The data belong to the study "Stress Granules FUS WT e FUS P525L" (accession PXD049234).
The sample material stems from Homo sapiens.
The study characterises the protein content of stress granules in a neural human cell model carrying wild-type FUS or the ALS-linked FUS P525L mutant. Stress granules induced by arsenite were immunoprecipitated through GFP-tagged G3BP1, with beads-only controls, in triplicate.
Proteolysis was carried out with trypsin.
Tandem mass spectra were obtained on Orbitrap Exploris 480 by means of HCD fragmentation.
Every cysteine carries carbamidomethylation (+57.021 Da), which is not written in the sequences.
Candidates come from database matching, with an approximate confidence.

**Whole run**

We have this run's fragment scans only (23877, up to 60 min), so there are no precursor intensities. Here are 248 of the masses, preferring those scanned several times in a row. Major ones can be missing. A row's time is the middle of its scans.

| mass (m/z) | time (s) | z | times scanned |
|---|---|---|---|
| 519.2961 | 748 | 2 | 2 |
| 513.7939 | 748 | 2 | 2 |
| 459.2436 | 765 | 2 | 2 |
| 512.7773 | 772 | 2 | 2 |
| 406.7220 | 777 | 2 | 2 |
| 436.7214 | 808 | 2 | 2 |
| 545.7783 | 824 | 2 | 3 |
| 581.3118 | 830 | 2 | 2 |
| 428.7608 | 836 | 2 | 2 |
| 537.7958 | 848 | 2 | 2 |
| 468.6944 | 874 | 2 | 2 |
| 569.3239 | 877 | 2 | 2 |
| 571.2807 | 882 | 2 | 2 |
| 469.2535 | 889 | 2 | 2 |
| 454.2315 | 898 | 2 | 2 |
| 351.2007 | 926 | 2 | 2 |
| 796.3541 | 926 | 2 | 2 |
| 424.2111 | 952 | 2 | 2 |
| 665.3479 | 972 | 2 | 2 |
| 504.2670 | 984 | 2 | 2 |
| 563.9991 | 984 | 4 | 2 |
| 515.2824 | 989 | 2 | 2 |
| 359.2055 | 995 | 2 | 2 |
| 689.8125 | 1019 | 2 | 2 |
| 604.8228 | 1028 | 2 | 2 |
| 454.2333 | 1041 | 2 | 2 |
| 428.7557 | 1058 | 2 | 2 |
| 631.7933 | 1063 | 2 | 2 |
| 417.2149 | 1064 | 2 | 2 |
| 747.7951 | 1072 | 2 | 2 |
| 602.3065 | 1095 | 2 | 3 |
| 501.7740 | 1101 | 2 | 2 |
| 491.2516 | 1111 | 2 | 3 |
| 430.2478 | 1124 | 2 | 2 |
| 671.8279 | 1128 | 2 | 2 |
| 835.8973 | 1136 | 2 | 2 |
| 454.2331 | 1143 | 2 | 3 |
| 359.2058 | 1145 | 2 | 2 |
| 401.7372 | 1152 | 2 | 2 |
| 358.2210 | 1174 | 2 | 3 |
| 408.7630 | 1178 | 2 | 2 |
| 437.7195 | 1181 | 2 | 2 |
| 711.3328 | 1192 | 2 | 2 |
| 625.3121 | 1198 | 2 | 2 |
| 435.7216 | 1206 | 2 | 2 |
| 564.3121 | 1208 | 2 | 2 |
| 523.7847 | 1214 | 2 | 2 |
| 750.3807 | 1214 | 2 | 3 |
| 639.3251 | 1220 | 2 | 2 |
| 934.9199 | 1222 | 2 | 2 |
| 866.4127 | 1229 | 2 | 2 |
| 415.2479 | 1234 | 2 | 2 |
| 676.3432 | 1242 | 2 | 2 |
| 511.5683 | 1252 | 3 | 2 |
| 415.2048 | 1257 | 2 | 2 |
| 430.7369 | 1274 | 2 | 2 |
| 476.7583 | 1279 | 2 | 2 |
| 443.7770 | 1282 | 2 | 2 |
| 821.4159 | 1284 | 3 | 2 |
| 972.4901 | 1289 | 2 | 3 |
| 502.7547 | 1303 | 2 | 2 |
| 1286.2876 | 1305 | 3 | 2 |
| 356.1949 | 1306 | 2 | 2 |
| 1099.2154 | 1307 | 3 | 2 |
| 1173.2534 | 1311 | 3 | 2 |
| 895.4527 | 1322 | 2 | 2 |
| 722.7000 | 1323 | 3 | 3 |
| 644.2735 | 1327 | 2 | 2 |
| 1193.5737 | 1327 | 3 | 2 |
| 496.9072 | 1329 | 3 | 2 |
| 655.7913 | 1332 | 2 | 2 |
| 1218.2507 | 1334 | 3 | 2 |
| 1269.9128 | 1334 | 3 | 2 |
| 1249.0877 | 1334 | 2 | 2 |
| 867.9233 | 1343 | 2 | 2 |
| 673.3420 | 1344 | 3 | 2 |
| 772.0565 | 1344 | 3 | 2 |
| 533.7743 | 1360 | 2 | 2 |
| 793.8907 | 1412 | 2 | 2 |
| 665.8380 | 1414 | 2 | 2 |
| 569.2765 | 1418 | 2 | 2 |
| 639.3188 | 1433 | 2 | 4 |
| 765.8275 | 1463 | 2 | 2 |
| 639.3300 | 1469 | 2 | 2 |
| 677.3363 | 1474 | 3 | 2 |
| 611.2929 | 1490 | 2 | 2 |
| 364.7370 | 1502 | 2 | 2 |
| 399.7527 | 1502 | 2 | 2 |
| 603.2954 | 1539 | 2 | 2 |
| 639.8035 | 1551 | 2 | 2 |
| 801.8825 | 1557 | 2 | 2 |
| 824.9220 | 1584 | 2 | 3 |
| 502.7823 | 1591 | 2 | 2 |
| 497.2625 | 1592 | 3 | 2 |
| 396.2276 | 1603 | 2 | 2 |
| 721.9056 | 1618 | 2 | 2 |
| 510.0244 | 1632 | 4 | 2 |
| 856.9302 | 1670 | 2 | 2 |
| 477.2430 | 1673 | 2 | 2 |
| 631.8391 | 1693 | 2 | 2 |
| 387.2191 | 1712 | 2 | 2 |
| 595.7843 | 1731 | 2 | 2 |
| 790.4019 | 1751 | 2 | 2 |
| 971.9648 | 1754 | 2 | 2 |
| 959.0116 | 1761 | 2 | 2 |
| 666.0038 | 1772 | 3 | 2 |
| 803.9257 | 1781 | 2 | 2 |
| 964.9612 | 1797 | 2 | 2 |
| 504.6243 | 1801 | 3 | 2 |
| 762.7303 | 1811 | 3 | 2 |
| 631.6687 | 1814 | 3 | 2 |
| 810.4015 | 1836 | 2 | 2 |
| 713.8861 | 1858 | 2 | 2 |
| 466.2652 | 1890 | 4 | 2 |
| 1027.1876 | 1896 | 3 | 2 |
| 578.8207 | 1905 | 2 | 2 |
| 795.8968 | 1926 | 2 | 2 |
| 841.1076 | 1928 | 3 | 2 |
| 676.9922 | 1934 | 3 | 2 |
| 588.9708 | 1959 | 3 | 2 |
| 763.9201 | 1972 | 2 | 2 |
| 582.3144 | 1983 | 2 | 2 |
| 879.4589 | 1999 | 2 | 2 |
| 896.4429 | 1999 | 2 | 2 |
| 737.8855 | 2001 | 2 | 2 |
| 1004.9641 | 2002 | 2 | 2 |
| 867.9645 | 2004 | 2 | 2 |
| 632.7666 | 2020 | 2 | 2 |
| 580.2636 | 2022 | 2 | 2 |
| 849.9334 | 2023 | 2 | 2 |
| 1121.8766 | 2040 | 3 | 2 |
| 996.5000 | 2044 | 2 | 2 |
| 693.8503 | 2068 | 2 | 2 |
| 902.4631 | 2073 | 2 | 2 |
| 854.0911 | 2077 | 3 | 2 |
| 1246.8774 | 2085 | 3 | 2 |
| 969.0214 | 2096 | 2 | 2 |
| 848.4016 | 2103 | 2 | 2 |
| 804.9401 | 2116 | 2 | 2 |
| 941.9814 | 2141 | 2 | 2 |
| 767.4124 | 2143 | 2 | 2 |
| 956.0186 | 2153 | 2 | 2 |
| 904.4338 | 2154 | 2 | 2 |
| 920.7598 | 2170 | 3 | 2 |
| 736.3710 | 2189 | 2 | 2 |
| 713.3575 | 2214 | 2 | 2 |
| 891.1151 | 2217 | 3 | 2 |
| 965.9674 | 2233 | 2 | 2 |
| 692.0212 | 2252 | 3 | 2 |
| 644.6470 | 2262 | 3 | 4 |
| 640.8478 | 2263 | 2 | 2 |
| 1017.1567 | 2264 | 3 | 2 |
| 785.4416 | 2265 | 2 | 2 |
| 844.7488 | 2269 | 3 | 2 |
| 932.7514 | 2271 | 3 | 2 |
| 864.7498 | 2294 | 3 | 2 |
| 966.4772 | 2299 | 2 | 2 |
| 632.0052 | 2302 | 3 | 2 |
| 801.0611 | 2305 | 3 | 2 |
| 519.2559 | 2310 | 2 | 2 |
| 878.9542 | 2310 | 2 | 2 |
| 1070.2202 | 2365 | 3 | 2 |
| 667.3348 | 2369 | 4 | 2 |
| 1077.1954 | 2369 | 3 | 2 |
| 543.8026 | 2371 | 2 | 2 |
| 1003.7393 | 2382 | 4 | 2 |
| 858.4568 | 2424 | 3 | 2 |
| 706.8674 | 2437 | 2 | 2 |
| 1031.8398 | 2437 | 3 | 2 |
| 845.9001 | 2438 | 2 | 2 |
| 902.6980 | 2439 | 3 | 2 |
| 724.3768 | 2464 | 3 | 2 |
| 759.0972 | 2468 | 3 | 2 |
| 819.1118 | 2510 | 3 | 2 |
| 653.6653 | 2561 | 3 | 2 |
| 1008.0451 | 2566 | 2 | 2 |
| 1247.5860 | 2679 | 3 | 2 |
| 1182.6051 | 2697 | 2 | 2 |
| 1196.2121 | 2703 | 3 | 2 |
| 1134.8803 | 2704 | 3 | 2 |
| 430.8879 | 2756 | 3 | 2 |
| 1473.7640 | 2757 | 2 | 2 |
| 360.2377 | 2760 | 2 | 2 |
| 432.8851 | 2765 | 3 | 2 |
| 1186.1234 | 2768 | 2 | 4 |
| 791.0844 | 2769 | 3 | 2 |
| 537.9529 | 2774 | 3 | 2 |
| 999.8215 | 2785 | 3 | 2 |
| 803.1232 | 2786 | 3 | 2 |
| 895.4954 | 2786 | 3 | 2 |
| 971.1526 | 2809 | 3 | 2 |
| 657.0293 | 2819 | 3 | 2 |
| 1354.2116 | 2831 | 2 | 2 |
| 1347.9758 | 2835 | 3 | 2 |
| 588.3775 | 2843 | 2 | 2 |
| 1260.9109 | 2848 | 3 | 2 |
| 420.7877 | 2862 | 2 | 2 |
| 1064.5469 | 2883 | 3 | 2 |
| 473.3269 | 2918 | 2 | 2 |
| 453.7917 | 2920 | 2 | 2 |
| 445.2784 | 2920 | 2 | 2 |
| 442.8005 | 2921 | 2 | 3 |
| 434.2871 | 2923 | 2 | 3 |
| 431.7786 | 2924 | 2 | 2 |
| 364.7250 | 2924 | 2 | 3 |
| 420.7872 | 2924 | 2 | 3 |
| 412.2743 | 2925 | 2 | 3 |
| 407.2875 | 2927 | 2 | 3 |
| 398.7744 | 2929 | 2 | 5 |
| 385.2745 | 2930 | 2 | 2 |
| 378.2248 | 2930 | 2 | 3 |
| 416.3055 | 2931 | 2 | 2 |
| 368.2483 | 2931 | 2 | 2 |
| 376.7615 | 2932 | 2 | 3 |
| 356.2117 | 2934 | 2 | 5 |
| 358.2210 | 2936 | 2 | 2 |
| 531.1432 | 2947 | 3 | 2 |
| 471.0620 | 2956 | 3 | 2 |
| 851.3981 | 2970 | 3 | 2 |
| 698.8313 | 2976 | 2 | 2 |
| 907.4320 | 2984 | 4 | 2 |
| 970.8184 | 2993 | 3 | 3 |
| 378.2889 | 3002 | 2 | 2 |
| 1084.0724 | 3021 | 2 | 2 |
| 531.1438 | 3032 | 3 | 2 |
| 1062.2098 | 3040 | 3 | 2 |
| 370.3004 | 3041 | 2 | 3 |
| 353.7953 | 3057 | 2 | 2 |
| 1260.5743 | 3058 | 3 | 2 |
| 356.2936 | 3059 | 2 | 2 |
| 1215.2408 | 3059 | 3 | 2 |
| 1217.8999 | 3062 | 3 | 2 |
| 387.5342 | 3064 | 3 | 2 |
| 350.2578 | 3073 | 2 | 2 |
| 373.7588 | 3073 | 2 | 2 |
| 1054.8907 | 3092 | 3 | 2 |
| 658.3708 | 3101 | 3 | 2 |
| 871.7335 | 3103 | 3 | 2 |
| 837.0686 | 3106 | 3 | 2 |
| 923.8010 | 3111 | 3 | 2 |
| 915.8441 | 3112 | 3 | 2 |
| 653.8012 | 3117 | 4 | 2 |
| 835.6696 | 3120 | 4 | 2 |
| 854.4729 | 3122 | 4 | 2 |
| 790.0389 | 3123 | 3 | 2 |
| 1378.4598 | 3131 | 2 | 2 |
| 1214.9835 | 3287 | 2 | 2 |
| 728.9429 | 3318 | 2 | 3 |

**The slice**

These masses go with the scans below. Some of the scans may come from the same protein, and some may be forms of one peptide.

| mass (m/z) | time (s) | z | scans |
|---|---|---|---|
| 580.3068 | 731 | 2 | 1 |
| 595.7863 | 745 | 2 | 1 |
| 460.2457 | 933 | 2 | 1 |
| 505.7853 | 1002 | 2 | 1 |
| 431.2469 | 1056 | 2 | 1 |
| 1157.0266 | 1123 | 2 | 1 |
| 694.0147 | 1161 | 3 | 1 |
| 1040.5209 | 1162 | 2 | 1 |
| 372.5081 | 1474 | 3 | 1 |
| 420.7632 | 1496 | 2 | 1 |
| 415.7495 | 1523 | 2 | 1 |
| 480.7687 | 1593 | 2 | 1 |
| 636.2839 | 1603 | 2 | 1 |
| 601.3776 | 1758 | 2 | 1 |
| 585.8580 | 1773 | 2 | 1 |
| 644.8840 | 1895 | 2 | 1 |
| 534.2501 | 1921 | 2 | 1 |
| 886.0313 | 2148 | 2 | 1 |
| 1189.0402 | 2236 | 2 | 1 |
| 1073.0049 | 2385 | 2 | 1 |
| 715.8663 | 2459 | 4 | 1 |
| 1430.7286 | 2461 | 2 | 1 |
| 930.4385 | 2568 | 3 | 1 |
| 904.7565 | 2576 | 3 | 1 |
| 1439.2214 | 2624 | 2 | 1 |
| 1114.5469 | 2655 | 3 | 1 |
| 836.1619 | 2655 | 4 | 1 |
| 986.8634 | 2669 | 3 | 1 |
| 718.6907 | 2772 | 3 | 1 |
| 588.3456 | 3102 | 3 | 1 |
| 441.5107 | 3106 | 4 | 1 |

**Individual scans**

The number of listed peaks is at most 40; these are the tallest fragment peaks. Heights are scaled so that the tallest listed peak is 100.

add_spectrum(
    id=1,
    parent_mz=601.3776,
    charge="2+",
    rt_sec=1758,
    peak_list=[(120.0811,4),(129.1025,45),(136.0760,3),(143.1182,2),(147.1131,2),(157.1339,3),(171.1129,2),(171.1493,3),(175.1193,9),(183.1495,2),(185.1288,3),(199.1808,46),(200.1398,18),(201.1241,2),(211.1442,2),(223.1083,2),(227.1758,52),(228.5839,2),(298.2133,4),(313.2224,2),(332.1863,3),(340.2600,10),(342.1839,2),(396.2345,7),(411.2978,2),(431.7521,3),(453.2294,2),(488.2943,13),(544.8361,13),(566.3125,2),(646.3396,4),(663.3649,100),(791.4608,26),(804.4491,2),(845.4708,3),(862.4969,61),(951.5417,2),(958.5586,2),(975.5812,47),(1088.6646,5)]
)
Match: ILIAKPIMFR (secure)
Protein: Ras GTPase-activating protein-binding protein 2 (G3BP2, Q9UN86)
Labelled peaks: y1 at 175.12, y3 at 453.23, y4 at 566.31, y5 at 663.36, y5²⁺ at 332.19, y6 at 791.46, y6²⁺ at 396.23, y7 at 862.50, y7²⁺ at 431.75, y8 at 975.58, y8²⁺ at 488.29, y9 at 1088.66, y9²⁺ at 544.84, b2 at 227.18, b3 at 340.26, b4 at 411.30, y5-NH3 at 646.34, y7-NH3 at 845.47, y8-NH3 at 958.56, a2 at 199.18, int IA-CO at 157.13, int PI-CO at 183.15, int IA at 185.13, int AK at 200.14, int PI at 211.14, int LIA at 298.21, int IAK at 313.22, int PIM at 342.18, Imm-F at 120.08

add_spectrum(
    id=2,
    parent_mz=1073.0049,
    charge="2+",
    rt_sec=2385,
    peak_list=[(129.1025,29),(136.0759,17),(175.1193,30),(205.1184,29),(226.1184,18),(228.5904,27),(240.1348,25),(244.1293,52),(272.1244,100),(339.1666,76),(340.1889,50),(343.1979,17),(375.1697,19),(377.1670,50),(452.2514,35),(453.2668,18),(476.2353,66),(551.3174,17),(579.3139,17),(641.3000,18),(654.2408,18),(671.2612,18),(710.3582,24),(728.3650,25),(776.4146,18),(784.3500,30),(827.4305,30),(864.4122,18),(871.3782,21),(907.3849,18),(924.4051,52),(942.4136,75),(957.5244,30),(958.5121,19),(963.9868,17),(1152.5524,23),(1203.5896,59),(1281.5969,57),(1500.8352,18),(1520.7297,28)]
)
Match: GPSENGELSAPLELGSMVN(+0.98)GVS (probable)
Protein: RNA-binding protein FXR2 (FXR2, P51116)
Labelled peaks: y2 at 205.12, y4 at 377.17, y5 at 476.24, y9 at 864.41, y12 at 1203.59, b7 at 671.26, b8 at 784.35, b9 at 871.38, b10 at 942.41, b12 at 1152.55, b13 at 1281.60, y3-H2O at 244.13, b7-NH3 at 654.24, b10-H2O at 924.41, b16-H2O at 1520.73, int VN(+0.98)G at 272.12, int PLE at 340.19, int GSMV at 375.17, int PLEL at 453.27

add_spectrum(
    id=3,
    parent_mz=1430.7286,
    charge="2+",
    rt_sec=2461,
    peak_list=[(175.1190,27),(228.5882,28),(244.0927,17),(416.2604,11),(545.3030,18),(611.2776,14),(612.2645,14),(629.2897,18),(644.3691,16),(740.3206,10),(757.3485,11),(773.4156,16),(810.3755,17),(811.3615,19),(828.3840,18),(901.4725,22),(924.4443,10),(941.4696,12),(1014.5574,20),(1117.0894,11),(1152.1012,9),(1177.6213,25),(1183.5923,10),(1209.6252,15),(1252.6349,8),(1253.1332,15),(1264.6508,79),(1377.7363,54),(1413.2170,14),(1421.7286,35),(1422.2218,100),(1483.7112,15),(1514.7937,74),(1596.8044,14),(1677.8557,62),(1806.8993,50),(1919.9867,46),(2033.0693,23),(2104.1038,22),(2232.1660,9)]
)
Match: ENISNAQALLEYHLSYLQEVEQLR (secure)
Protein: RNA-binding protein FXR2 (FXR2, P51116)
Labelled peaks: y1 at 175.12, y3 at 416.26, y4 at 545.30, y5 at 644.37, y6 at 773.42, y7 at 901.47, y8 at 1014.56, y9 at 1177.62, y10 at 1264.65, y11 at 1377.74, y12 at 1514.79, y13 at 1677.86, y14 at 1806.90, y15 at 1919.99, y16 at 2033.07, y17 at 2104.10, y18 at 2232.17, y19²⁺ at 1152.10, y21²⁺ at 1252.63, b2 at 244.09, b6 at 629.29, b7 at 757.35, b8 at 828.38, b9 at 941.47, b11 at 1183.59, b13 at 1483.71, b14 at 1596.80, b6-H2O at 611.28, b6-NH3 at 612.26, b7-NH3 at 740.32, b8-H2O at 810.38, b8-NH3 at 811.36, b9-NH3 at 924.44, precursor-H2O²⁺ at 1421.73, precursor-NH3²⁺ at 1422.22, y21²⁺ isotope at 1253.13

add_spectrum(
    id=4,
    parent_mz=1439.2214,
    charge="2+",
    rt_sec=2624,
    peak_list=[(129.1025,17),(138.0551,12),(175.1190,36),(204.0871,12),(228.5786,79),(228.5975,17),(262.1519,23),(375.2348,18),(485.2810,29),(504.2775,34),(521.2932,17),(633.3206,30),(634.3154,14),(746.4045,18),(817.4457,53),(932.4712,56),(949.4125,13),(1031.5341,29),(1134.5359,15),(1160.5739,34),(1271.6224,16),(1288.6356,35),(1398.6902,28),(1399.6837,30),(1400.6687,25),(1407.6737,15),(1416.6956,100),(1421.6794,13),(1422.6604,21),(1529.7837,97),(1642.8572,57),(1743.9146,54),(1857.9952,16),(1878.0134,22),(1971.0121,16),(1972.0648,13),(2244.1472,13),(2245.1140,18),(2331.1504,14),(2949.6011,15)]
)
Match: SVTTSASGSENLTLIQQEVDALEELSR (secure)
Protein: Golgi pH regulator A (GPR89A, B7ZAQ6)
Labelled peaks: y1 at 175.12, y2 at 262.15, y3 at 375.23, y4 at 504.28, y5 at 633.32, y6 at 746.40, y7 at 817.45, y8 at 932.47, y9 at 1031.53, y10 at 1160.57, y11 at 1288.64, y12 at 1416.70, y13 at 1529.78, y14 at 1642.86, y15 at 1743.91, y17 at 1971.01, y20 at 2244.15, y21 at 2331.15, b7 at 634.32, b12 at 1134.54, b22 at 2245.11, y11-NH3 at 1271.62, y12-H2O at 1398.69, y12-NH3 at 1399.68

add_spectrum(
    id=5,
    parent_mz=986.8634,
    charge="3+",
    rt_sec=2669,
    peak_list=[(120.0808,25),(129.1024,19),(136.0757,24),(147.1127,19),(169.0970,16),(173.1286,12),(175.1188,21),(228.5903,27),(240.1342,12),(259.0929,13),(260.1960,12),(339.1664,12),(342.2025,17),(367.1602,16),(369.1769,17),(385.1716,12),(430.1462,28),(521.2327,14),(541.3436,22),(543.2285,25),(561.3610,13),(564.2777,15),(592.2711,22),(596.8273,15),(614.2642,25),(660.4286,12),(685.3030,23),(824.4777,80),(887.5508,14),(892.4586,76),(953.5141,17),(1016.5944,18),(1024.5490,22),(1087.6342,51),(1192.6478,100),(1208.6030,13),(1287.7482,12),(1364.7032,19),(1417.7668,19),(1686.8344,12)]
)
Match: LLDFPTLLVYPPDGPGAPAAEPWPGVIR (probable)
Protein: Microtubule-associated protein 10 (MAP10, Q9P2G4)
Labelled peaks: y1 at 175.12, y5 at 541.34, y7 at 824.48, y8 at 953.51, y9 at 1024.55, y11 at 1192.65, y11²⁺ at 596.83, y14 at 1417.77, y18²⁺ at 892.46, b3 at 342.20, int AP at 169.10, int APA at 240.13, int PPDG at 367.16, int PAAE at 369.18, int PPDGPG at 521.23, Imm-F at 120.08, Imm-Y at 136.08

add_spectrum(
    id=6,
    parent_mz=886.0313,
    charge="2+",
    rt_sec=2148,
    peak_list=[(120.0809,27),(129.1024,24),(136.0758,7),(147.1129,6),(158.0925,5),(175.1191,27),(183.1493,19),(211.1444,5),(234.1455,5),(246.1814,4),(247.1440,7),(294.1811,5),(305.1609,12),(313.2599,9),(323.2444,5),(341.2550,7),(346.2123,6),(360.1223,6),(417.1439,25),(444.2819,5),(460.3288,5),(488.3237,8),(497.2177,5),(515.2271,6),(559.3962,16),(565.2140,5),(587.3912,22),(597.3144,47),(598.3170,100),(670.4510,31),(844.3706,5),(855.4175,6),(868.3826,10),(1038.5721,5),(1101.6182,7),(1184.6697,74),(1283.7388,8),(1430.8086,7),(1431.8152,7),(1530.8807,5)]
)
Match: KIVFVPGCSIPLTIVK (probable)
Protein: Arginine--tRNA ligase, cytoplasmic (RARS1, P54136)
Labelled peaks: y1 at 147.11, y2 at 246.18, y6 at 670.45, y11 at 1184.67, y12 at 1283.74, y13 at 1430.81, b3 at 341.26, b4 at 488.32, b5 at 587.39, b10 at 1101.62, y1-H2O at 129.10, b3-H2O at 323.24, a3 at 313.26, a4 at 460.33, a5 at 559.40, int VFV at 346.21, int PGCSI at 515.23, Imm-F at 120.08, y13 isotope at 1431.82

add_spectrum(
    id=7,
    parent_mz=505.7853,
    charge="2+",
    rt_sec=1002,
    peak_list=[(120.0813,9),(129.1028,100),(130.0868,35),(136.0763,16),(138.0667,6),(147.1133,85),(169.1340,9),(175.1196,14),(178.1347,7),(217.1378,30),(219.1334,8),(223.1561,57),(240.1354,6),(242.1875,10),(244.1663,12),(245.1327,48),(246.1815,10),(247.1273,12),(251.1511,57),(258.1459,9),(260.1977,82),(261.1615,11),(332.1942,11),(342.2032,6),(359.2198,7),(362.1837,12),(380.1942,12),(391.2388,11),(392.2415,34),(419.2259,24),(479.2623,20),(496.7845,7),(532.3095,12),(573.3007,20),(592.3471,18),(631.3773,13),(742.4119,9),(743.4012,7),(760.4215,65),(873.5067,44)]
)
Match: HLEVISGQK (secure)
Protein: Protein CIP2A (CIP2A, Q8TCG1)
Labelled peaks: y1 at 147.11, y3 at 332.19, y4 at 419.23, y5 at 532.31, y6 at 631.38, y7 at 760.42, y8 at 873.51, b2 at 251.15, b3 at 380.19, b4 at 479.26, b4²⁺ at 240.14, b5 at 592.35, y1-H2O at 129.10, y1-NH3 at 130.09, y2-NH3 at 258.15, y7-H2O at 742.41, y7-NH3 at 743.40, b3-H2O at 362.18, a2 at 223.16, precursor-H2O²⁺ at 496.78, int LEV at 342.20

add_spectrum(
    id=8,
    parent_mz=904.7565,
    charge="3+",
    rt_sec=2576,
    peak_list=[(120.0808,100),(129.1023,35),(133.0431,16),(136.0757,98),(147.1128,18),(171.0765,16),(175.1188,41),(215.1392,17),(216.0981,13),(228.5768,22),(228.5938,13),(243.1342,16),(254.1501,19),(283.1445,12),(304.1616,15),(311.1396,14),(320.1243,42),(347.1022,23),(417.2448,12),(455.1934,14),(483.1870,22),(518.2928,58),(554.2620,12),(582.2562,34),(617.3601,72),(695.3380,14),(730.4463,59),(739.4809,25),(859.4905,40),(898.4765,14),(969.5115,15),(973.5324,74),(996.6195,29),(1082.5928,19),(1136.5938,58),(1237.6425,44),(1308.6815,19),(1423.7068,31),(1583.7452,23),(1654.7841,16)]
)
Match: GDFYVIEYAACDATYNEIVTLER (secure)
Protein: RNA-binding protein FXR2 (FXR2, P51116)
Labelled peaks: y1 at 175.12, y2 at 304.16, y3 at 417.24, y4 at 518.29, y5 at 617.36, y6 at 730.45, y7 at 859.49, y8 at 973.53, y9 at 1136.59, y10 at 1237.64, y11 at 1308.68, y12 at 1423.71, y13 at 1583.75, y14 at 1654.78, b3 at 320.12, b4 at 483.19, b5 at 582.26, b6 at 695.34, a4 at 455.19, a5 at 554.26, int TL at 215.14, int IE at 243.13, int FY-CO at 283.14, int FY at 311.14, int ACD at 347.10, Imm-F at 120.08, Imm-C(cam) at 133.04, Imm-Y at 136.08

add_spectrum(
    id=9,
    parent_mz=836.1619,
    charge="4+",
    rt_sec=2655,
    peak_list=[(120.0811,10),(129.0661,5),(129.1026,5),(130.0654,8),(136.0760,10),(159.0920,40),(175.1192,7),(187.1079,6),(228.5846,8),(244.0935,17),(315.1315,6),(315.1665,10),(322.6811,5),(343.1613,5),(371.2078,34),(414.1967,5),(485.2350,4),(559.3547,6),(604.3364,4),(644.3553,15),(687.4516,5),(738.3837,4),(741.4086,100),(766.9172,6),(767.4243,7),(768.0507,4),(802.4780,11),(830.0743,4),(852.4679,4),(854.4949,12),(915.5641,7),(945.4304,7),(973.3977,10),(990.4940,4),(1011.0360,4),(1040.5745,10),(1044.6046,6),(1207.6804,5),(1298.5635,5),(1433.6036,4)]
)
Match: GADVAAATVLTFLDSHCEVNTEWLPPMLQR (probable)
Protein: Polypeptide N-acetylgalactosaminyltransferase 16 (GALNT16, Q8N428)
Labelled peaks: y1 at 175.12, y5 at 644.36, y5²⁺ at 322.68, y6 at 741.41, y6²⁺ at 371.21, y7 at 854.49, y8 at 1040.57, b2 at 129.07, b3 at 244.09, b4 at 343.16, b5 at 414.20, b6 at 485.24, b9-H2O at 738.38, a4 at 315.17, Imm-F at 120.08, Imm-W at 159.09

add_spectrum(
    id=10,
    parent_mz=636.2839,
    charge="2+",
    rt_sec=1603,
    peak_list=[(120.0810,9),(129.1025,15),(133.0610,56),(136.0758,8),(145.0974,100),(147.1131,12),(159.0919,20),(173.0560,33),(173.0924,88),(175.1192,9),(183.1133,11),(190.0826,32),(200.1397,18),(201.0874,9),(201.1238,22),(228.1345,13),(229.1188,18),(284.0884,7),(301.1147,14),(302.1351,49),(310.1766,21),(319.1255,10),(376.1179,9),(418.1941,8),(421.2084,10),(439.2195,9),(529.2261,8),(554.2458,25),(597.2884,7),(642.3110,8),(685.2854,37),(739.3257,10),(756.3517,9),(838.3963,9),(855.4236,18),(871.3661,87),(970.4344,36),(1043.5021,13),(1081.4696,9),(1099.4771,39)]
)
Match: TAEVWMDEYK (secure)
Protein: Polypeptide N-acetylgalactosaminyltransferase 16 (GALNT16, Q8N428) (or a close relative)
Labelled peaks: y1 at 147.11, y2 at 310.18, y3 at 439.22, y4 at 554.25, y5 at 685.29, y6 at 871.37, y7 at 970.43, y8 at 1099.48, b2 at 173.09, b3 at 302.14, y1-H2O at 129.10, y3-H2O at 421.21, y8-H2O at 1081.47, a2 at 145.10, int AE at 201.09, int EV-CO at 201.12, int EV at 229.12, int MDE at 376.12, Imm-Y at 136.08, Imm-W at 159.09

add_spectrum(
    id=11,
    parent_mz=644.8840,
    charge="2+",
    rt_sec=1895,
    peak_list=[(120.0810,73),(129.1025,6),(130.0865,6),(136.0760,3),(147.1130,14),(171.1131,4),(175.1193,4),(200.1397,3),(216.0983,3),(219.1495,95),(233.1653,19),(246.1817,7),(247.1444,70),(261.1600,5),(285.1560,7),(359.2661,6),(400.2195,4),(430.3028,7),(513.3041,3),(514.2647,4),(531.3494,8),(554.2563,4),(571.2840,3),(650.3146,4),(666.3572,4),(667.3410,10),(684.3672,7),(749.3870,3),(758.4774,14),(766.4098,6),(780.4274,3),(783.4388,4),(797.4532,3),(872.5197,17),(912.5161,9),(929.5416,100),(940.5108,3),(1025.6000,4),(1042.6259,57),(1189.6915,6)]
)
Match: VFIGNLNTALVK (secure)
Protein: RNA-binding protein Raly (RALY, Q9UKM9) (or a close relative)
Labelled peaks: y1 at 147.11, y2 at 246.18, y3 at 359.27, y4 at 430.30, y5 at 531.35, y7 at 758.48, y8 at 872.52, y9 at 929.54, y10 at 1042.63, y11 at 1189.69, b2 at 247.14, y1-H2O at 129.10, y1-NH3 at 130.09, y9-NH3 at 912.52, y10-NH3 at 1025.60, y10-NH3²⁺ at 513.30, b5-NH3 at 514.26, a2 at 219.15, int IG at 171.11, int NT at 216.10, int FI-CO at 233.17, int FI at 261.16, int IGN at 285.16, int LNTA at 400.22, Imm-F at 120.08

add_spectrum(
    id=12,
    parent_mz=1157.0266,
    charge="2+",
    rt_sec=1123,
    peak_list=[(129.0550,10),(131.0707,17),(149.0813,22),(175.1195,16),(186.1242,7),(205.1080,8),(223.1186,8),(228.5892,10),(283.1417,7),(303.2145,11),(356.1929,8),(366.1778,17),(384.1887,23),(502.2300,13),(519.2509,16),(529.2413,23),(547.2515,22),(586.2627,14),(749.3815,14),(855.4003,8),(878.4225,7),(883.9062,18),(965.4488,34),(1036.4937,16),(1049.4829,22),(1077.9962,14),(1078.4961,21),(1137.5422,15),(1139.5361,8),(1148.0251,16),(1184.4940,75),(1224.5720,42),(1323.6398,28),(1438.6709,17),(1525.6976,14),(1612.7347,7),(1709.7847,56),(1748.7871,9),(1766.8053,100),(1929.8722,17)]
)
Match: TGGPAYGPSSDVSTASETESEKR (secure)
Protein: RNA-binding protein FXR2 (FXR2, P51116)
Labelled peaks: y1 at 175.12, y2 at 303.21, y6 at 749.38, y7 at 878.42, y8 at 965.45, y9 at 1036.49, y10 at 1137.54, y11 at 1224.57, y12 at 1323.64, y13 at 1438.67, y14 at 1525.70, y15 at 1612.73, y16 at 1709.78, y16²⁺ at 855.40, y17 at 1766.81, y17²⁺ at 883.91, y18 at 1929.87, y20²⁺ at 1049.48, y21²⁺ at 1078.00, b5 at 384.19, b6 at 547.25, y17-H2O at 1748.79, b5-H2O at 366.18, b6-H2O at 529.24, b7-H2O at 586.26, a5 at 356.19, precursor-H2O²⁺ at 1148.03, int GGPA at 283.14, y21²⁺ isotope at 1078.50

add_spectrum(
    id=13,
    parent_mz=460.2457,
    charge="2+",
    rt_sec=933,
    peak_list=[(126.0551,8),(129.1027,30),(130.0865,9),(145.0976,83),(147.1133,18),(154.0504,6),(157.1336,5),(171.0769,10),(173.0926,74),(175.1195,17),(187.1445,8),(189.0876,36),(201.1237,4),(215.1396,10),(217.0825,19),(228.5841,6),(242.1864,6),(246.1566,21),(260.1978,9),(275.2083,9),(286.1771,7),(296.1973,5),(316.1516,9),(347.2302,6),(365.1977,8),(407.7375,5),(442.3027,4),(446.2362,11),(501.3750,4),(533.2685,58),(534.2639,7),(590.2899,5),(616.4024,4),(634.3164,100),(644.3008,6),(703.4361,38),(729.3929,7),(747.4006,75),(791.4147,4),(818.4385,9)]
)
Match: TALTSAEAR (secure)
Protein: Pericentrin (PCNT, O95613)
Labelled peaks: y1 at 175.12, y2 at 246.16, y4 at 446.24, y5 at 533.27, y6 at 634.32, y7 at 747.40, y8 at 818.44, b2 at 173.09, b3 at 286.18, y7-H2O at 729.39, y7-H2O²⁺ at 365.20, a2 at 145.10, int TS-H2O at 171.08, int LT-CO at 187.14, int TS at 189.09, int LT at 215.14

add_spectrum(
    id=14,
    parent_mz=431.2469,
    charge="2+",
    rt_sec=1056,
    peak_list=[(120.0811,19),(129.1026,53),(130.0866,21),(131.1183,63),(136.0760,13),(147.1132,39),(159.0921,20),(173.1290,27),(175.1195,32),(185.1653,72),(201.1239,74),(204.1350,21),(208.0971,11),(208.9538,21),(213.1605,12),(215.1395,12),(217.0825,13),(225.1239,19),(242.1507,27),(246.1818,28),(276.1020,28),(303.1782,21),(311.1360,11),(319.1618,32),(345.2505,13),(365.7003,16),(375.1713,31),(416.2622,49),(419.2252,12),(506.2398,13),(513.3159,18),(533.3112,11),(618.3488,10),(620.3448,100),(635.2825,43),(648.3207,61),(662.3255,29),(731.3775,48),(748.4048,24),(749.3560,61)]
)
Match: LQSGMVVK (secure)
Protein: Protein CIP2A (CIP2A, Q8TCG1)
Labelled peaks: y1 at 147.11, y2 at 246.18, y3 at 345.25, y5 at 533.31, y6 at 620.34, y7 at 748.40, b2 at 242.15, y1-H2O at 129.10, y1-NH3 at 130.09, y7-NH3 at 731.38, y7-H2O²⁺ at 365.70, b2-NH3 at 225.12, int SGM at 276.10, int SGMV at 375.17

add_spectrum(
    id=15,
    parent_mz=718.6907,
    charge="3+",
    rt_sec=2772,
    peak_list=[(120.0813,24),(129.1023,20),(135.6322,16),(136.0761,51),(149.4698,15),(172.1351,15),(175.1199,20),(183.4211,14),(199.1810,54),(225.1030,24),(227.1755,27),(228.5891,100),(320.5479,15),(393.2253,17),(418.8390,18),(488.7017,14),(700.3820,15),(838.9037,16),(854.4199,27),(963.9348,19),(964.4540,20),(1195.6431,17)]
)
Match: none found

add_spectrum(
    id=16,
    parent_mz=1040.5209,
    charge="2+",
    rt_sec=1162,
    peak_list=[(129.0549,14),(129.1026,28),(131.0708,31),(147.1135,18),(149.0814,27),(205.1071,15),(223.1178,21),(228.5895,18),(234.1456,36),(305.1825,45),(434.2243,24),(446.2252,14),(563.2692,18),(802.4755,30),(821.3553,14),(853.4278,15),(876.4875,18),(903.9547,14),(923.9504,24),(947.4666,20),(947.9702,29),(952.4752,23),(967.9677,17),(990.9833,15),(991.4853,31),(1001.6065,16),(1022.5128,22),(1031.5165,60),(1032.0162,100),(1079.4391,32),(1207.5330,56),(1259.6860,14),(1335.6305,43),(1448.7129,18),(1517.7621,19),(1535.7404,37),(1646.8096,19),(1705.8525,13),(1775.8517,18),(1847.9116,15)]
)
Match: VSSTGLSLKKEEEEEEASK (secure)
Protein: Alpha-internexin (INA, Q16352)
Labelled peaks: y1 at 147.11, y2 at 234.15, y3 at 305.18, y4 at 434.22, y5 at 563.27, y7 at 821.36, y9 at 1079.44, y10 at 1207.53, y11 at 1335.63, y12 at 1448.71, y13 at 1535.74, y15 at 1705.85, y15²⁺ at 853.43, y16²⁺ at 903.95, y17²⁺ at 947.47, y18²⁺ at 990.98, b10 at 1001.61, b12 at 1259.69, b14 at 1517.76, b15 at 1646.81, b16 at 1775.85, b17²⁺ at 923.95, y1-H2O at 129.10, precursor-H2O²⁺ at 1031.52, precursor-NH3²⁺ at 1032.02, y17²⁺ isotope at 947.97, y18²⁺ isotope at 991.49

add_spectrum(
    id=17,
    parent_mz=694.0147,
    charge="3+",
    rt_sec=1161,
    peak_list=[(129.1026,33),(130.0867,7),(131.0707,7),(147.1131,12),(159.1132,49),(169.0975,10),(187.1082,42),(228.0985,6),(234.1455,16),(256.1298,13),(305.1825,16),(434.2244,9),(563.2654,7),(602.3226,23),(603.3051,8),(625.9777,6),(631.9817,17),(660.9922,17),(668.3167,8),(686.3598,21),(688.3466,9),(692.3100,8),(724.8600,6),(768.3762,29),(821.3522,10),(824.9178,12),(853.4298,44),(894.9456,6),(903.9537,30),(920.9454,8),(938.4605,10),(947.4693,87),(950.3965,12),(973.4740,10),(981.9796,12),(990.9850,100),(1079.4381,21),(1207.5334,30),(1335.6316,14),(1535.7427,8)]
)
Same neutral mass as scan 16, in a different charge state and at about the same time. The peaks in common include scan 16's y9, y10, y11, y13, y15²⁺, y16²⁺, y17²⁺ and y18²⁺.
Match: VSSTGLSLKKEEEEEEASK (secure)
Protein: Alpha-internexin (INA, Q16352)
Labelled peaks: y1 at 147.11, y2 at 234.15, y3 at 305.18, y4 at 434.22, y5 at 563.27, y6 at 692.31, y7 at 821.35, y8 at 950.40, y9 at 1079.44, y10 at 1207.53, y11 at 1335.63, y11²⁺ at 668.32, y12²⁺ at 724.86, y13 at 1535.74, y13²⁺ at 768.38, y14²⁺ at 824.92, y15²⁺ at 853.43, y16²⁺ at 903.95, y17²⁺ at 947.47, y17³⁺ at 631.98, y18²⁺ at 990.99, y18³⁺ at 660.99, b2 at 187.11, y1-H2O at 129.10, y1-NH3 at 130.09, y16-H2O²⁺ at 894.95, y17-H2O²⁺ at 938.46, y18-H2O²⁺ at 981.98, b2-H2O at 169.10, b3-H2O at 256.13, b13-NH3²⁺ at 686.36, a2 at 159.11, precursor-NH3³⁺ at 688.35

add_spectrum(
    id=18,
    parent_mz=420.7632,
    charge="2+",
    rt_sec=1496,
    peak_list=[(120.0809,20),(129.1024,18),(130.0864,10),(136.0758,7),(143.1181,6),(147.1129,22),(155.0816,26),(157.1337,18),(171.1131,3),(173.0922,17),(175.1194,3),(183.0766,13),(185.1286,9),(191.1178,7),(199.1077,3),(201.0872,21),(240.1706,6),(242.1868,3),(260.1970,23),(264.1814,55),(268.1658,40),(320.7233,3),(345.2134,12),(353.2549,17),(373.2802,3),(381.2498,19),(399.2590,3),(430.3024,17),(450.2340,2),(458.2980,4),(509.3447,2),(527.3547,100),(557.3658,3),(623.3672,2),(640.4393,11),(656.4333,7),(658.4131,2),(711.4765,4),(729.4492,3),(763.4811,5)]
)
Match: EALPGIIK (secure)
Protein: Polypeptide N-acetylgalactosaminyltransferase 16 (GALNT16, Q8N428)
Labelled peaks: y1 at 147.11, y2 at 260.20, y3 at 373.28, y4 at 430.30, y5 at 527.35, y5²⁺ at 264.18, y6 at 640.44, y6²⁺ at 320.72, y7 at 711.48, b2 at 201.09, y1-H2O at 129.10, y1-NH3 at 130.09, y2-H2O at 242.19, b2-H2O at 183.08, b5-H2O at 450.23, a2 at 173.09, int GI-CO at 143.12, int PG at 155.08, int AL-CO at 157.13, int GI at 171.11, int AL at 185.13, int LPG at 268.17, int LPGI at 381.25

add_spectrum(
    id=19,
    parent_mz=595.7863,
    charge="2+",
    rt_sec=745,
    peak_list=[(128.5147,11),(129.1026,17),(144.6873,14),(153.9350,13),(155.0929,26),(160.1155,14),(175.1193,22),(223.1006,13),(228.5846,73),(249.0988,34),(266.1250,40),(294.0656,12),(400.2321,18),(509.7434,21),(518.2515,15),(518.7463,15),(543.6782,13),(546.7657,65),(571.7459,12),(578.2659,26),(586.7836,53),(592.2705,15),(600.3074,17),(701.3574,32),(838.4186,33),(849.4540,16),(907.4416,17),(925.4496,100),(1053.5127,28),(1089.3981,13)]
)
Match: HQSHTAEAGPR (secure)
Protein: Pericentrin (PCNT, O95613)
Labelled peaks: y1 at 175.12, y4 at 400.23, y6 at 600.31, y7 at 701.36, y8 at 838.42, y9 at 925.45, y10 at 1053.51, b2 at 266.13, y9-H2O at 907.44, y10-H2O²⁺ at 518.25, y10-NH3²⁺ at 518.75, b2-NH3 at 249.10, precursor-H2O²⁺ at 586.78

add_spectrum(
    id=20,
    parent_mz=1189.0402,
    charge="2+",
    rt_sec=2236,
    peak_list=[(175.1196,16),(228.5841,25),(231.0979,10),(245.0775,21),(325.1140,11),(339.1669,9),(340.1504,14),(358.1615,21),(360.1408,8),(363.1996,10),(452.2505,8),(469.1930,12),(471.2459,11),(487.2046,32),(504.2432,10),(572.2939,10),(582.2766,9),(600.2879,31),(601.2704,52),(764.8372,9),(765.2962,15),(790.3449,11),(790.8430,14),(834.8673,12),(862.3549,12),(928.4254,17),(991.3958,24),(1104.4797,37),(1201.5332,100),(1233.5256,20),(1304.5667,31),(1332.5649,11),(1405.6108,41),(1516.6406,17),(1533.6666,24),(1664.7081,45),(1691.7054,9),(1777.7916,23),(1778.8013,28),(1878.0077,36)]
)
Match: ELDEIIMQTAEIENEDEAER (secure)
Protein: Progesterone-induced-blocking factor 1 (PIBF1, Q8WXW3)
Labelled peaks: y1 at 175.12, y4 at 504.24, y7 at 862.35, y8 at 991.40, y9 at 1104.48, y10 at 1233.53, y11 at 1304.57, y12 at 1405.61, y13 at 1533.67, y14 at 1664.71, y15 at 1777.79, b3 at 358.16, b4 at 487.20, b5 at 600.29, y13-NH3 at 1516.64, b3-H2O at 340.15, b4-H2O at 469.19, b5-H2O at 582.28, a5 at 572.29, int DE at 245.08, int LDEI at 471.25, y15 isotope at 1778.80

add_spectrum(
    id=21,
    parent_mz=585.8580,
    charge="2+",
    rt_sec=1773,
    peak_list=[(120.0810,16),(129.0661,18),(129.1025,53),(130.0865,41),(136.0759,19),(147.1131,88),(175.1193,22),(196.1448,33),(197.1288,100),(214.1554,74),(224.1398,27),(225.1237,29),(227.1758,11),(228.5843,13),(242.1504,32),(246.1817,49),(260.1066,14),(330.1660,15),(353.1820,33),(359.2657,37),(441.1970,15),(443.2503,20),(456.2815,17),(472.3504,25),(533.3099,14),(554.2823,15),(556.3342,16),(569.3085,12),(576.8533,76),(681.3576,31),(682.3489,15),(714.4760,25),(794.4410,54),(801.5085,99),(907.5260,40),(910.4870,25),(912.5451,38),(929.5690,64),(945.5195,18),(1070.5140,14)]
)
Match: QLQSELLLVK (secure)
Protein: Pericentrin (PCNT, O95613)
Labelled peaks: y1 at 147.11, y2 at 246.18, y3 at 359.27, y4 at 472.35, y6 at 714.48, y7 at 801.51, y8 at 929.57, b2 at 242.15, y1-H2O at 129.10, y1-NH3 at 130.09, y8-NH3 at 912.55, y8-H2O²⁺ at 456.28, b2-H2O at 224.14, b2-NH3 at 225.12, b3-NH3 at 353.18, b6-H2O at 681.36, b7-H2O at 794.44, b8-H2O at 907.53, a2 at 214.16, precursor-H2O²⁺ at 576.85, int LL at 227.18, int SEL at 330.17, int SELL at 443.25

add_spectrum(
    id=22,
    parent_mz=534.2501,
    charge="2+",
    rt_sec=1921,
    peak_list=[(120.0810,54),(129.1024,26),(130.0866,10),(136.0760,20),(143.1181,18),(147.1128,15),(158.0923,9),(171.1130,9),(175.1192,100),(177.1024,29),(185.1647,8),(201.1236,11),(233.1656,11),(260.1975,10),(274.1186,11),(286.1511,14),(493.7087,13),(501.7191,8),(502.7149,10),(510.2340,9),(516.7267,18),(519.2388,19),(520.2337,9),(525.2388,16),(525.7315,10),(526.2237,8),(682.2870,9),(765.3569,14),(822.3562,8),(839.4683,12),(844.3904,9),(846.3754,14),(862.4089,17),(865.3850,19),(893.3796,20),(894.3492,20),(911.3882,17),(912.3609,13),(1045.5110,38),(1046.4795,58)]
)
Match: unassigned

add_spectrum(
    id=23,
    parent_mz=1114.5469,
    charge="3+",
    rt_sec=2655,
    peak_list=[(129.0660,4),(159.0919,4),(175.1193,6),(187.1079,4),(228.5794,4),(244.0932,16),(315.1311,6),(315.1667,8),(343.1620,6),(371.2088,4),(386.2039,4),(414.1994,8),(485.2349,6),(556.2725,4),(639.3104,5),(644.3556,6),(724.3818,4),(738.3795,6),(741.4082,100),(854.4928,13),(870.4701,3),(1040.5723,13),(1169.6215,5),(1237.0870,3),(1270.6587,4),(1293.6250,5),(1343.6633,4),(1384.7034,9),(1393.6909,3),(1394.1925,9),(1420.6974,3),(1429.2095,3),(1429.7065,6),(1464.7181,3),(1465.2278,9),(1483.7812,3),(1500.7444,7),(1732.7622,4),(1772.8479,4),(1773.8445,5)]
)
The same neutral mass as scan 9, in a different charge state and at about the same time. Recurring here: scan 9's b5, b6, y1, y5, y6, y6²⁺, y7 and y8.
Match: GADVAAATVLTFLDSHCEVNTEWLPPMLQR (secure)
Protein: Polypeptide N-acetylgalactosaminyltransferase 16 (GALNT16, Q8N428)
Labelled peaks: y1 at 175.12, y5 at 644.36, y6 at 741.41, y6²⁺ at 371.21, y7 at 854.49, y8 at 1040.57, y9 at 1169.62, y10 at 1270.66, y11 at 1384.70, y12 at 1483.78, y14 at 1772.85, y20²⁺ at 1237.09, y21²⁺ at 1293.63, y23²⁺ at 1393.69, y24²⁺ at 1429.21, y25²⁺ at 1464.72, b2 at 129.07, b3 at 244.09, b4 at 343.16, b5 at 414.20, b6 at 485.23, b7 at 556.27, y6-NH3 at 724.38, y24-NH3²⁺ at 1420.70, b8-H2O at 639.31, b9-H2O at 738.38, a4 at 315.17, a5 at 386.20, Imm-W at 159.09, y23²⁺ isotope at 1394.19, y24²⁺ isotope at 1429.71, y25²⁺ isotope at 1465.23, y14 isotope at 1773.84

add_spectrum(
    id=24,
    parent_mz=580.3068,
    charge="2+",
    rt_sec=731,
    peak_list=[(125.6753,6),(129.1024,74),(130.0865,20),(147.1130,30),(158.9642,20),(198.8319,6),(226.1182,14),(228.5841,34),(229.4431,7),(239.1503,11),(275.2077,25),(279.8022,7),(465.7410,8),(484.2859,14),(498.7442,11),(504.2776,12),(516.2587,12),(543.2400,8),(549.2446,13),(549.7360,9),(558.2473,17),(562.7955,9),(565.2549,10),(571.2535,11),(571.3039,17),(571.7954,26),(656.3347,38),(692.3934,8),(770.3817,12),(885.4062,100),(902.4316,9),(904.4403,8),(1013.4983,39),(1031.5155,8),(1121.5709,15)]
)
Match: VRVEGDNDKK (secure)
Protein: RNA-binding protein FXR2 (FXR2, P51116)
Labelled peaks: y1 at 147.11, y2 at 275.21, y4 at 504.28, y8 at 904.44, b4 at 484.29, b6 at 656.33, b7 at 770.38, b8 at 885.41, b9 at 1013.50, y1-H2O at 129.10, y1-NH3 at 130.09, b2-NH3 at 239.15, b9-NH3²⁺ at 498.74, precursor-H2O²⁺ at 571.30, precursor-NH3²⁺ at 571.80

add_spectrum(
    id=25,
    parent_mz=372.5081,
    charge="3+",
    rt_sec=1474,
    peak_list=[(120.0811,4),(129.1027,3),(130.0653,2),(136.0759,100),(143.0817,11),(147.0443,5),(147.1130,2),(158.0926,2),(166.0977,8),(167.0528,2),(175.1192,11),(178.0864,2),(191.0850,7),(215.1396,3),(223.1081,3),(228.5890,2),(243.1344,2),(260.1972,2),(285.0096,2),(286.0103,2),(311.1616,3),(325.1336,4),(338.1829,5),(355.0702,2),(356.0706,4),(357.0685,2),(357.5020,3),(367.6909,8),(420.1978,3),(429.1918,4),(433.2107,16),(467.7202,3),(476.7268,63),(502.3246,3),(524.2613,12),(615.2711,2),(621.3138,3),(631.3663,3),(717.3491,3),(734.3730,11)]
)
Match: YSDFEWLR (outside chance)
Protein: Sorting nexin-3 (SNX3, O60493), if the peptide is right
Labelled peaks: y1 at 175.12, y6²⁺ at 433.21, y7²⁺ at 476.73, y1-NH3 at 158.09, y7-H2O²⁺ at 467.72, a2 at 223.11, Imm-F at 120.08, Imm-Y at 136.08

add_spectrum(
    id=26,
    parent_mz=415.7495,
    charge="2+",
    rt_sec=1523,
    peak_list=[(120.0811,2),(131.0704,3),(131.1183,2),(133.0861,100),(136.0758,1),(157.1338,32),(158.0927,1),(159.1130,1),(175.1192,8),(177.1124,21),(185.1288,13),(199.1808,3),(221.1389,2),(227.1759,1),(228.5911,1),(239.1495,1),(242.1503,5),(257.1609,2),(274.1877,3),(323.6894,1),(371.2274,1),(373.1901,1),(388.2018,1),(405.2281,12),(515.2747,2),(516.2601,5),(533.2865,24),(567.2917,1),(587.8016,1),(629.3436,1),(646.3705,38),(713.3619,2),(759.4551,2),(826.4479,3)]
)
Match: ALLQMVR (probable)
Protein: Pericentrin (PCNT, O95613) (or a close relative)
Labelled peaks: y1 at 175.12, y2 at 274.19, y3 at 405.23, y4 at 533.29, y5 at 646.37, y5²⁺ at 323.69, y6 at 759.46, b2 at 185.13, y1-NH3 at 158.09, y2-NH3 at 257.16, y3-NH3 at 388.20, y4-H2O at 515.27, y4-NH3 at 516.26, y5-NH3 at 629.34, a2 at 157.13, int LL-CO at 199.18, int LL at 227.18, int LQ at 242.15, int LQM at 373.19

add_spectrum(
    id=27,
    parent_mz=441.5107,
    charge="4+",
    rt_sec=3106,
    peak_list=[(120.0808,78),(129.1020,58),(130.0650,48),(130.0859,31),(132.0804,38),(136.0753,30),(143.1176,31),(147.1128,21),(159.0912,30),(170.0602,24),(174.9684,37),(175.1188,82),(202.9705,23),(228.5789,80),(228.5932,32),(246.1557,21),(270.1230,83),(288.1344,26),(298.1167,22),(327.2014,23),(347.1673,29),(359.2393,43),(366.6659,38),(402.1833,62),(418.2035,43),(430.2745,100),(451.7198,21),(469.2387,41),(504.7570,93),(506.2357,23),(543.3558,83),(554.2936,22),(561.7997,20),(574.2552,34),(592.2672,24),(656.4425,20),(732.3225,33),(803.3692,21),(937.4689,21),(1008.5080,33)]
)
Match: KAAHSAELEAVLLALAR (secure)
Protein: Pericentrin (PCNT, O95613)
Labelled peaks: y1 at 175.12, y2 at 246.16, y3 at 359.24, y4 at 430.27, y5 at 543.36, y6 at 656.44, b9 at 937.47, b9²⁺ at 469.24, b10 at 1008.51, b10²⁺ at 504.76, b11²⁺ at 554.29

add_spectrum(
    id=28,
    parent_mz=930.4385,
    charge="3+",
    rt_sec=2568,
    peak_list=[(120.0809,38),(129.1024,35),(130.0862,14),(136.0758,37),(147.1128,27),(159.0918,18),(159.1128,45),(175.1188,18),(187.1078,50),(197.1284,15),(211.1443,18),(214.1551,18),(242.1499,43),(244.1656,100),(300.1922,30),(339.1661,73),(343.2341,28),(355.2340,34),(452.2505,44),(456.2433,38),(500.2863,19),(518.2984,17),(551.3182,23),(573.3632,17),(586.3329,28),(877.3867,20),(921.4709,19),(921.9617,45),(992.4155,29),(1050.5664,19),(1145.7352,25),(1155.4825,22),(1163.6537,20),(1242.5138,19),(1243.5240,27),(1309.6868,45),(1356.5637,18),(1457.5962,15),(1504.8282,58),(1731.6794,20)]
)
Match: SVLFAVASALVNCTNSYDYEEPDPK (secure)
Protein: Protein unc-45 homolog A (UNC45A, Q9H3U1)
Labelled peaks: y1 at 147.11, y2 at 244.17, y4 at 456.24, y7 at 877.39, y8 at 992.42, y9 at 1155.48, y10 at 1242.51, y11 at 1356.56, y12 at 1457.60, y14 at 1731.68, b2 at 187.11, b3 at 300.19, b5 at 518.30, y1-H2O at 129.10, y1-NH3 at 130.09, b5-H2O at 500.29, a2 at 159.11, int AVA at 242.15, Imm-F at 120.08, Imm-Y at 136.08, y10 isotope at 1243.52

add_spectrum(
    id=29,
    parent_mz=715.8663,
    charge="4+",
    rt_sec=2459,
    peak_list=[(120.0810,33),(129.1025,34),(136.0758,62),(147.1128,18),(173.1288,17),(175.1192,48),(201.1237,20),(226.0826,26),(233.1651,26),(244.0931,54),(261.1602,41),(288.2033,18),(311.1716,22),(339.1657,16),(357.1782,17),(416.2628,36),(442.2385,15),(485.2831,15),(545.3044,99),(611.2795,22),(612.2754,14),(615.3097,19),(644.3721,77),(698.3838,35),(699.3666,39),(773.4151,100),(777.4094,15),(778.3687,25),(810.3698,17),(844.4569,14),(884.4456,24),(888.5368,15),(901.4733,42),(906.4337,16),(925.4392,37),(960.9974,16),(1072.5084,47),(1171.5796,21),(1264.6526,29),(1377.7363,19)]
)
The same neutral mass as scan 3, at another charge and at about the same time. Recurring here: scan 3's y1, y3, y4, y5, y6, y7, y10 and y11.
Match: ENISNAQALLEYHLSYLQEVEQLR (probable)
Protein: RNA-binding protein FXR2 (FXR2, P51116)
Labelled peaks: y1 at 175.12, y2 at 288.20, y3 at 416.26, y4 at 545.30, y5 at 644.37, y6 at 773.42, y7 at 901.47, y10 at 1264.65, y11 at 1377.74, b2 at 244.09, b3 at 357.18, y7-NH3 at 884.45, y7-H2O²⁺ at 442.24, b2-H2O at 226.08, b3-H2O at 339.17, b6-H2O at 611.28, b8-H2O at 810.37, int IS-CO at 173.13, int IS at 201.12, Imm-Y at 136.08

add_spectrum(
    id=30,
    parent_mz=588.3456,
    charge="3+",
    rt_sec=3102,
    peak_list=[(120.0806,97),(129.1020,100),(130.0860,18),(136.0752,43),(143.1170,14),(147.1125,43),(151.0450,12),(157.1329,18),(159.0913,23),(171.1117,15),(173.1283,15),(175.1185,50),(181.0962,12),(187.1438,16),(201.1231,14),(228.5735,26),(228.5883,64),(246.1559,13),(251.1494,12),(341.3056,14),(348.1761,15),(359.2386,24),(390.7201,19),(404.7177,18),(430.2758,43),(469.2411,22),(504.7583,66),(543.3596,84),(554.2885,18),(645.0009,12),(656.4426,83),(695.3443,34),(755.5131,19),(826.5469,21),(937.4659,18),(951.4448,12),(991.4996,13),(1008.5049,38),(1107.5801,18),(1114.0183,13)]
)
Same neutral mass as scan 27, in a different charge state and at about the same time. The peaks in common include scan 27's b10²⁺, b11²⁺, y1, y2, y3, y4, y5 and y6.
Match: KAAHSAELEAVLLALAR (secure)
Protein: Pericentrin (PCNT, O95613)
Labelled peaks: y1 at 175.12, y2 at 246.16, y3 at 359.24, y4 at 430.28, y5 at 543.36, y6 at 656.44, y7 at 755.51, y8 at 826.55, b7 at 695.34, b7²⁺ at 348.18, b8²⁺ at 404.72, b9 at 937.47, b9²⁺ at 469.24, b10 at 1008.50, b10²⁺ at 504.76, b11 at 1107.58, b11²⁺ at 554.29, int AV-CO at 143.12, int AV at 171.11

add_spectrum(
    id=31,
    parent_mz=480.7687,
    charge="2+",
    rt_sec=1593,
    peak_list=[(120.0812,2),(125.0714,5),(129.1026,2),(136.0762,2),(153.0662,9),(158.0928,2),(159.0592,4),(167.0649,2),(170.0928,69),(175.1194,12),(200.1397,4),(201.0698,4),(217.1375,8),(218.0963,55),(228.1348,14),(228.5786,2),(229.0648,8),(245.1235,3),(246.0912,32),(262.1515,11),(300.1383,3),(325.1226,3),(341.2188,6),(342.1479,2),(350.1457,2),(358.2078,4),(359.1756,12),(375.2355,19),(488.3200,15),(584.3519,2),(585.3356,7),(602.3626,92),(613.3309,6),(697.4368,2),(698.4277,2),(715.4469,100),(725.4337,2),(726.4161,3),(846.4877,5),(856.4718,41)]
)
Match: NMINIISR (secure)
Protein: Arginine--tRNA ligase, cytoplasmic (RARS1, P54136)
Labelled peaks: y1 at 175.12, y2 at 262.15, y3 at 375.24, y4 at 488.32, y5 at 602.36, y6 at 715.45, y7 at 846.49, b2 at 246.09, b3 at 359.18, y1-NH3 at 158.09, y2-NH3 at 245.12, y3-NH3 at 358.21, y5-H2O at 584.35, y5-NH3 at 585.34, y6-H2O at 697.44, y6-NH3 at 698.43, b2-NH3 at 229.06, b3-NH3 at 342.15, a2 at 218.10, int IN-CO at 200.14, int IN at 228.13, int INI at 341.22

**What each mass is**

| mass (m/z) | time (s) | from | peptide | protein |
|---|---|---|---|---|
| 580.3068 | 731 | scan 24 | VRVEGDNDKK | FXR2 |
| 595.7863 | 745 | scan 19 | HQSHTAEAGPR | PCNT |
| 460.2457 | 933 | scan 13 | TALTSAEAR | PCNT |
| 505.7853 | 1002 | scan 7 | HLEVISGQK | CIP2A |
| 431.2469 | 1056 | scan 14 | LQSGMVVK | CIP2A |
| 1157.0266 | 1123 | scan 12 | TGGPAYGPSSDVSTASETESEKR | FXR2 |
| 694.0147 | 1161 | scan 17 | VSSTGLSLKKEEEEEEASK | INA |
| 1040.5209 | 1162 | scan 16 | VSSTGLSLKKEEEEEEASK | INA |
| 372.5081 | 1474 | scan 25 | YSDFEWLR (only a guess) | SNX3, if the peptide is right |
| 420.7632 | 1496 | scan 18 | EALPGIIK | GALNT16 |
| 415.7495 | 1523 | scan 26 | ALLQMVR | PCNT (or a close relative) |
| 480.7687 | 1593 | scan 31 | NMINIISR | RARS1 |
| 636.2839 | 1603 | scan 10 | TAEVWMDEYK | GALNT16 (or a close relative) |
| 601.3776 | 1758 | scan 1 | ILIAKPIMFR | G3BP2 |
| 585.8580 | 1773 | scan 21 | QLQSELLLVK | PCNT |
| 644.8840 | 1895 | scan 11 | VFIGNLNTALVK | RALY (or a close relative) |
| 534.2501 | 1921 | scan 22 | unlabelled | - |
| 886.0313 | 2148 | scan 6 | KIVFVPGCSIPLTIVK | RARS1 |
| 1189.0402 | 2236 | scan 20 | ELDEIIMQTAEIENEDEAER | PIBF1 |
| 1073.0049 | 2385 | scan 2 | GPSENGELSAPLELGSMVN(+0.98)GVS | FXR2 |
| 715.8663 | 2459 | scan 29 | ENISNAQALLEYHLSYLQEVEQLR | FXR2 |
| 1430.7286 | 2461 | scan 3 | ENISNAQALLEYHLSYLQEVEQLR | FXR2 |
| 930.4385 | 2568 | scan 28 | SVLFAVASALVNCTNSYDYEEPDPK | UNC45A |
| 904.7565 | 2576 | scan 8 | GDFYVIEYAACDATYNEIVTLER | FXR2 |
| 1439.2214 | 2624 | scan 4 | SVTTSASGSENLTLIQQEVDALEELSR | GPR89A |
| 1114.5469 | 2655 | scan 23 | GADVAAATVLTFLDSHCEVNTEWLPPMLQR | GALNT16 |
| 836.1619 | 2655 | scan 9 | GADVAAATVLTFLDSHCEVNTEWLPPMLQR | GALNT16 |
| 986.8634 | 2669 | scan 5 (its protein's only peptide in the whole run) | LLDFPTLLVYPPDGPGAPAAEPWPGVIR | MAP10 (rests on one peptide) |
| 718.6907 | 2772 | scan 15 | unlabelled | - |
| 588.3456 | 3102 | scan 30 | KAAHSAELEAVLLALAR | PCNT |
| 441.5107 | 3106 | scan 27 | KAAHSAELEAVLLALAR | PCNT |

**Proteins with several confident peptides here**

- Scans 2, 3, 8, 12, 24 and 29: 5 peptides of RNA-binding protein FXR2 (FXR2, P51116). These scans cover residues 99-121, 326-335, 352-375, 438-460 and 652-673 of its 673 residues.
- Scans 6 and 31: 2 peptides of Arginine--tRNA ligase, cytoplasmic (RARS1, P54136). These scans cover residues 72-79 and 362-377 of its 660 residues.
- Scans 7 and 14: 2 peptides of Protein CIP2A (CIP2A, Q8TCG1). These scans cover residues 32-40 and 604-611 of its 905 residues.
- Scans 9, 10, 18 and 23: 3 peptides of Polypeptide N-acetylgalactosaminyltransferase 16 (GALNT16, Q8N428). These scans cover residues 198-227, 370-379 and 429-436 of its 558 residues. 1 of the peptides could also come from a close relative.
- Scans 13, 19, 21, 26, 27 and 30: 5 peptides of Pericentrin (PCNT, O95613). These scans cover residues 1884-1900, 2029-2038, 2202-2212, 2394-2400 and 2544-2552 of its 3336 residues. 1 of the peptides could also come from a close relative.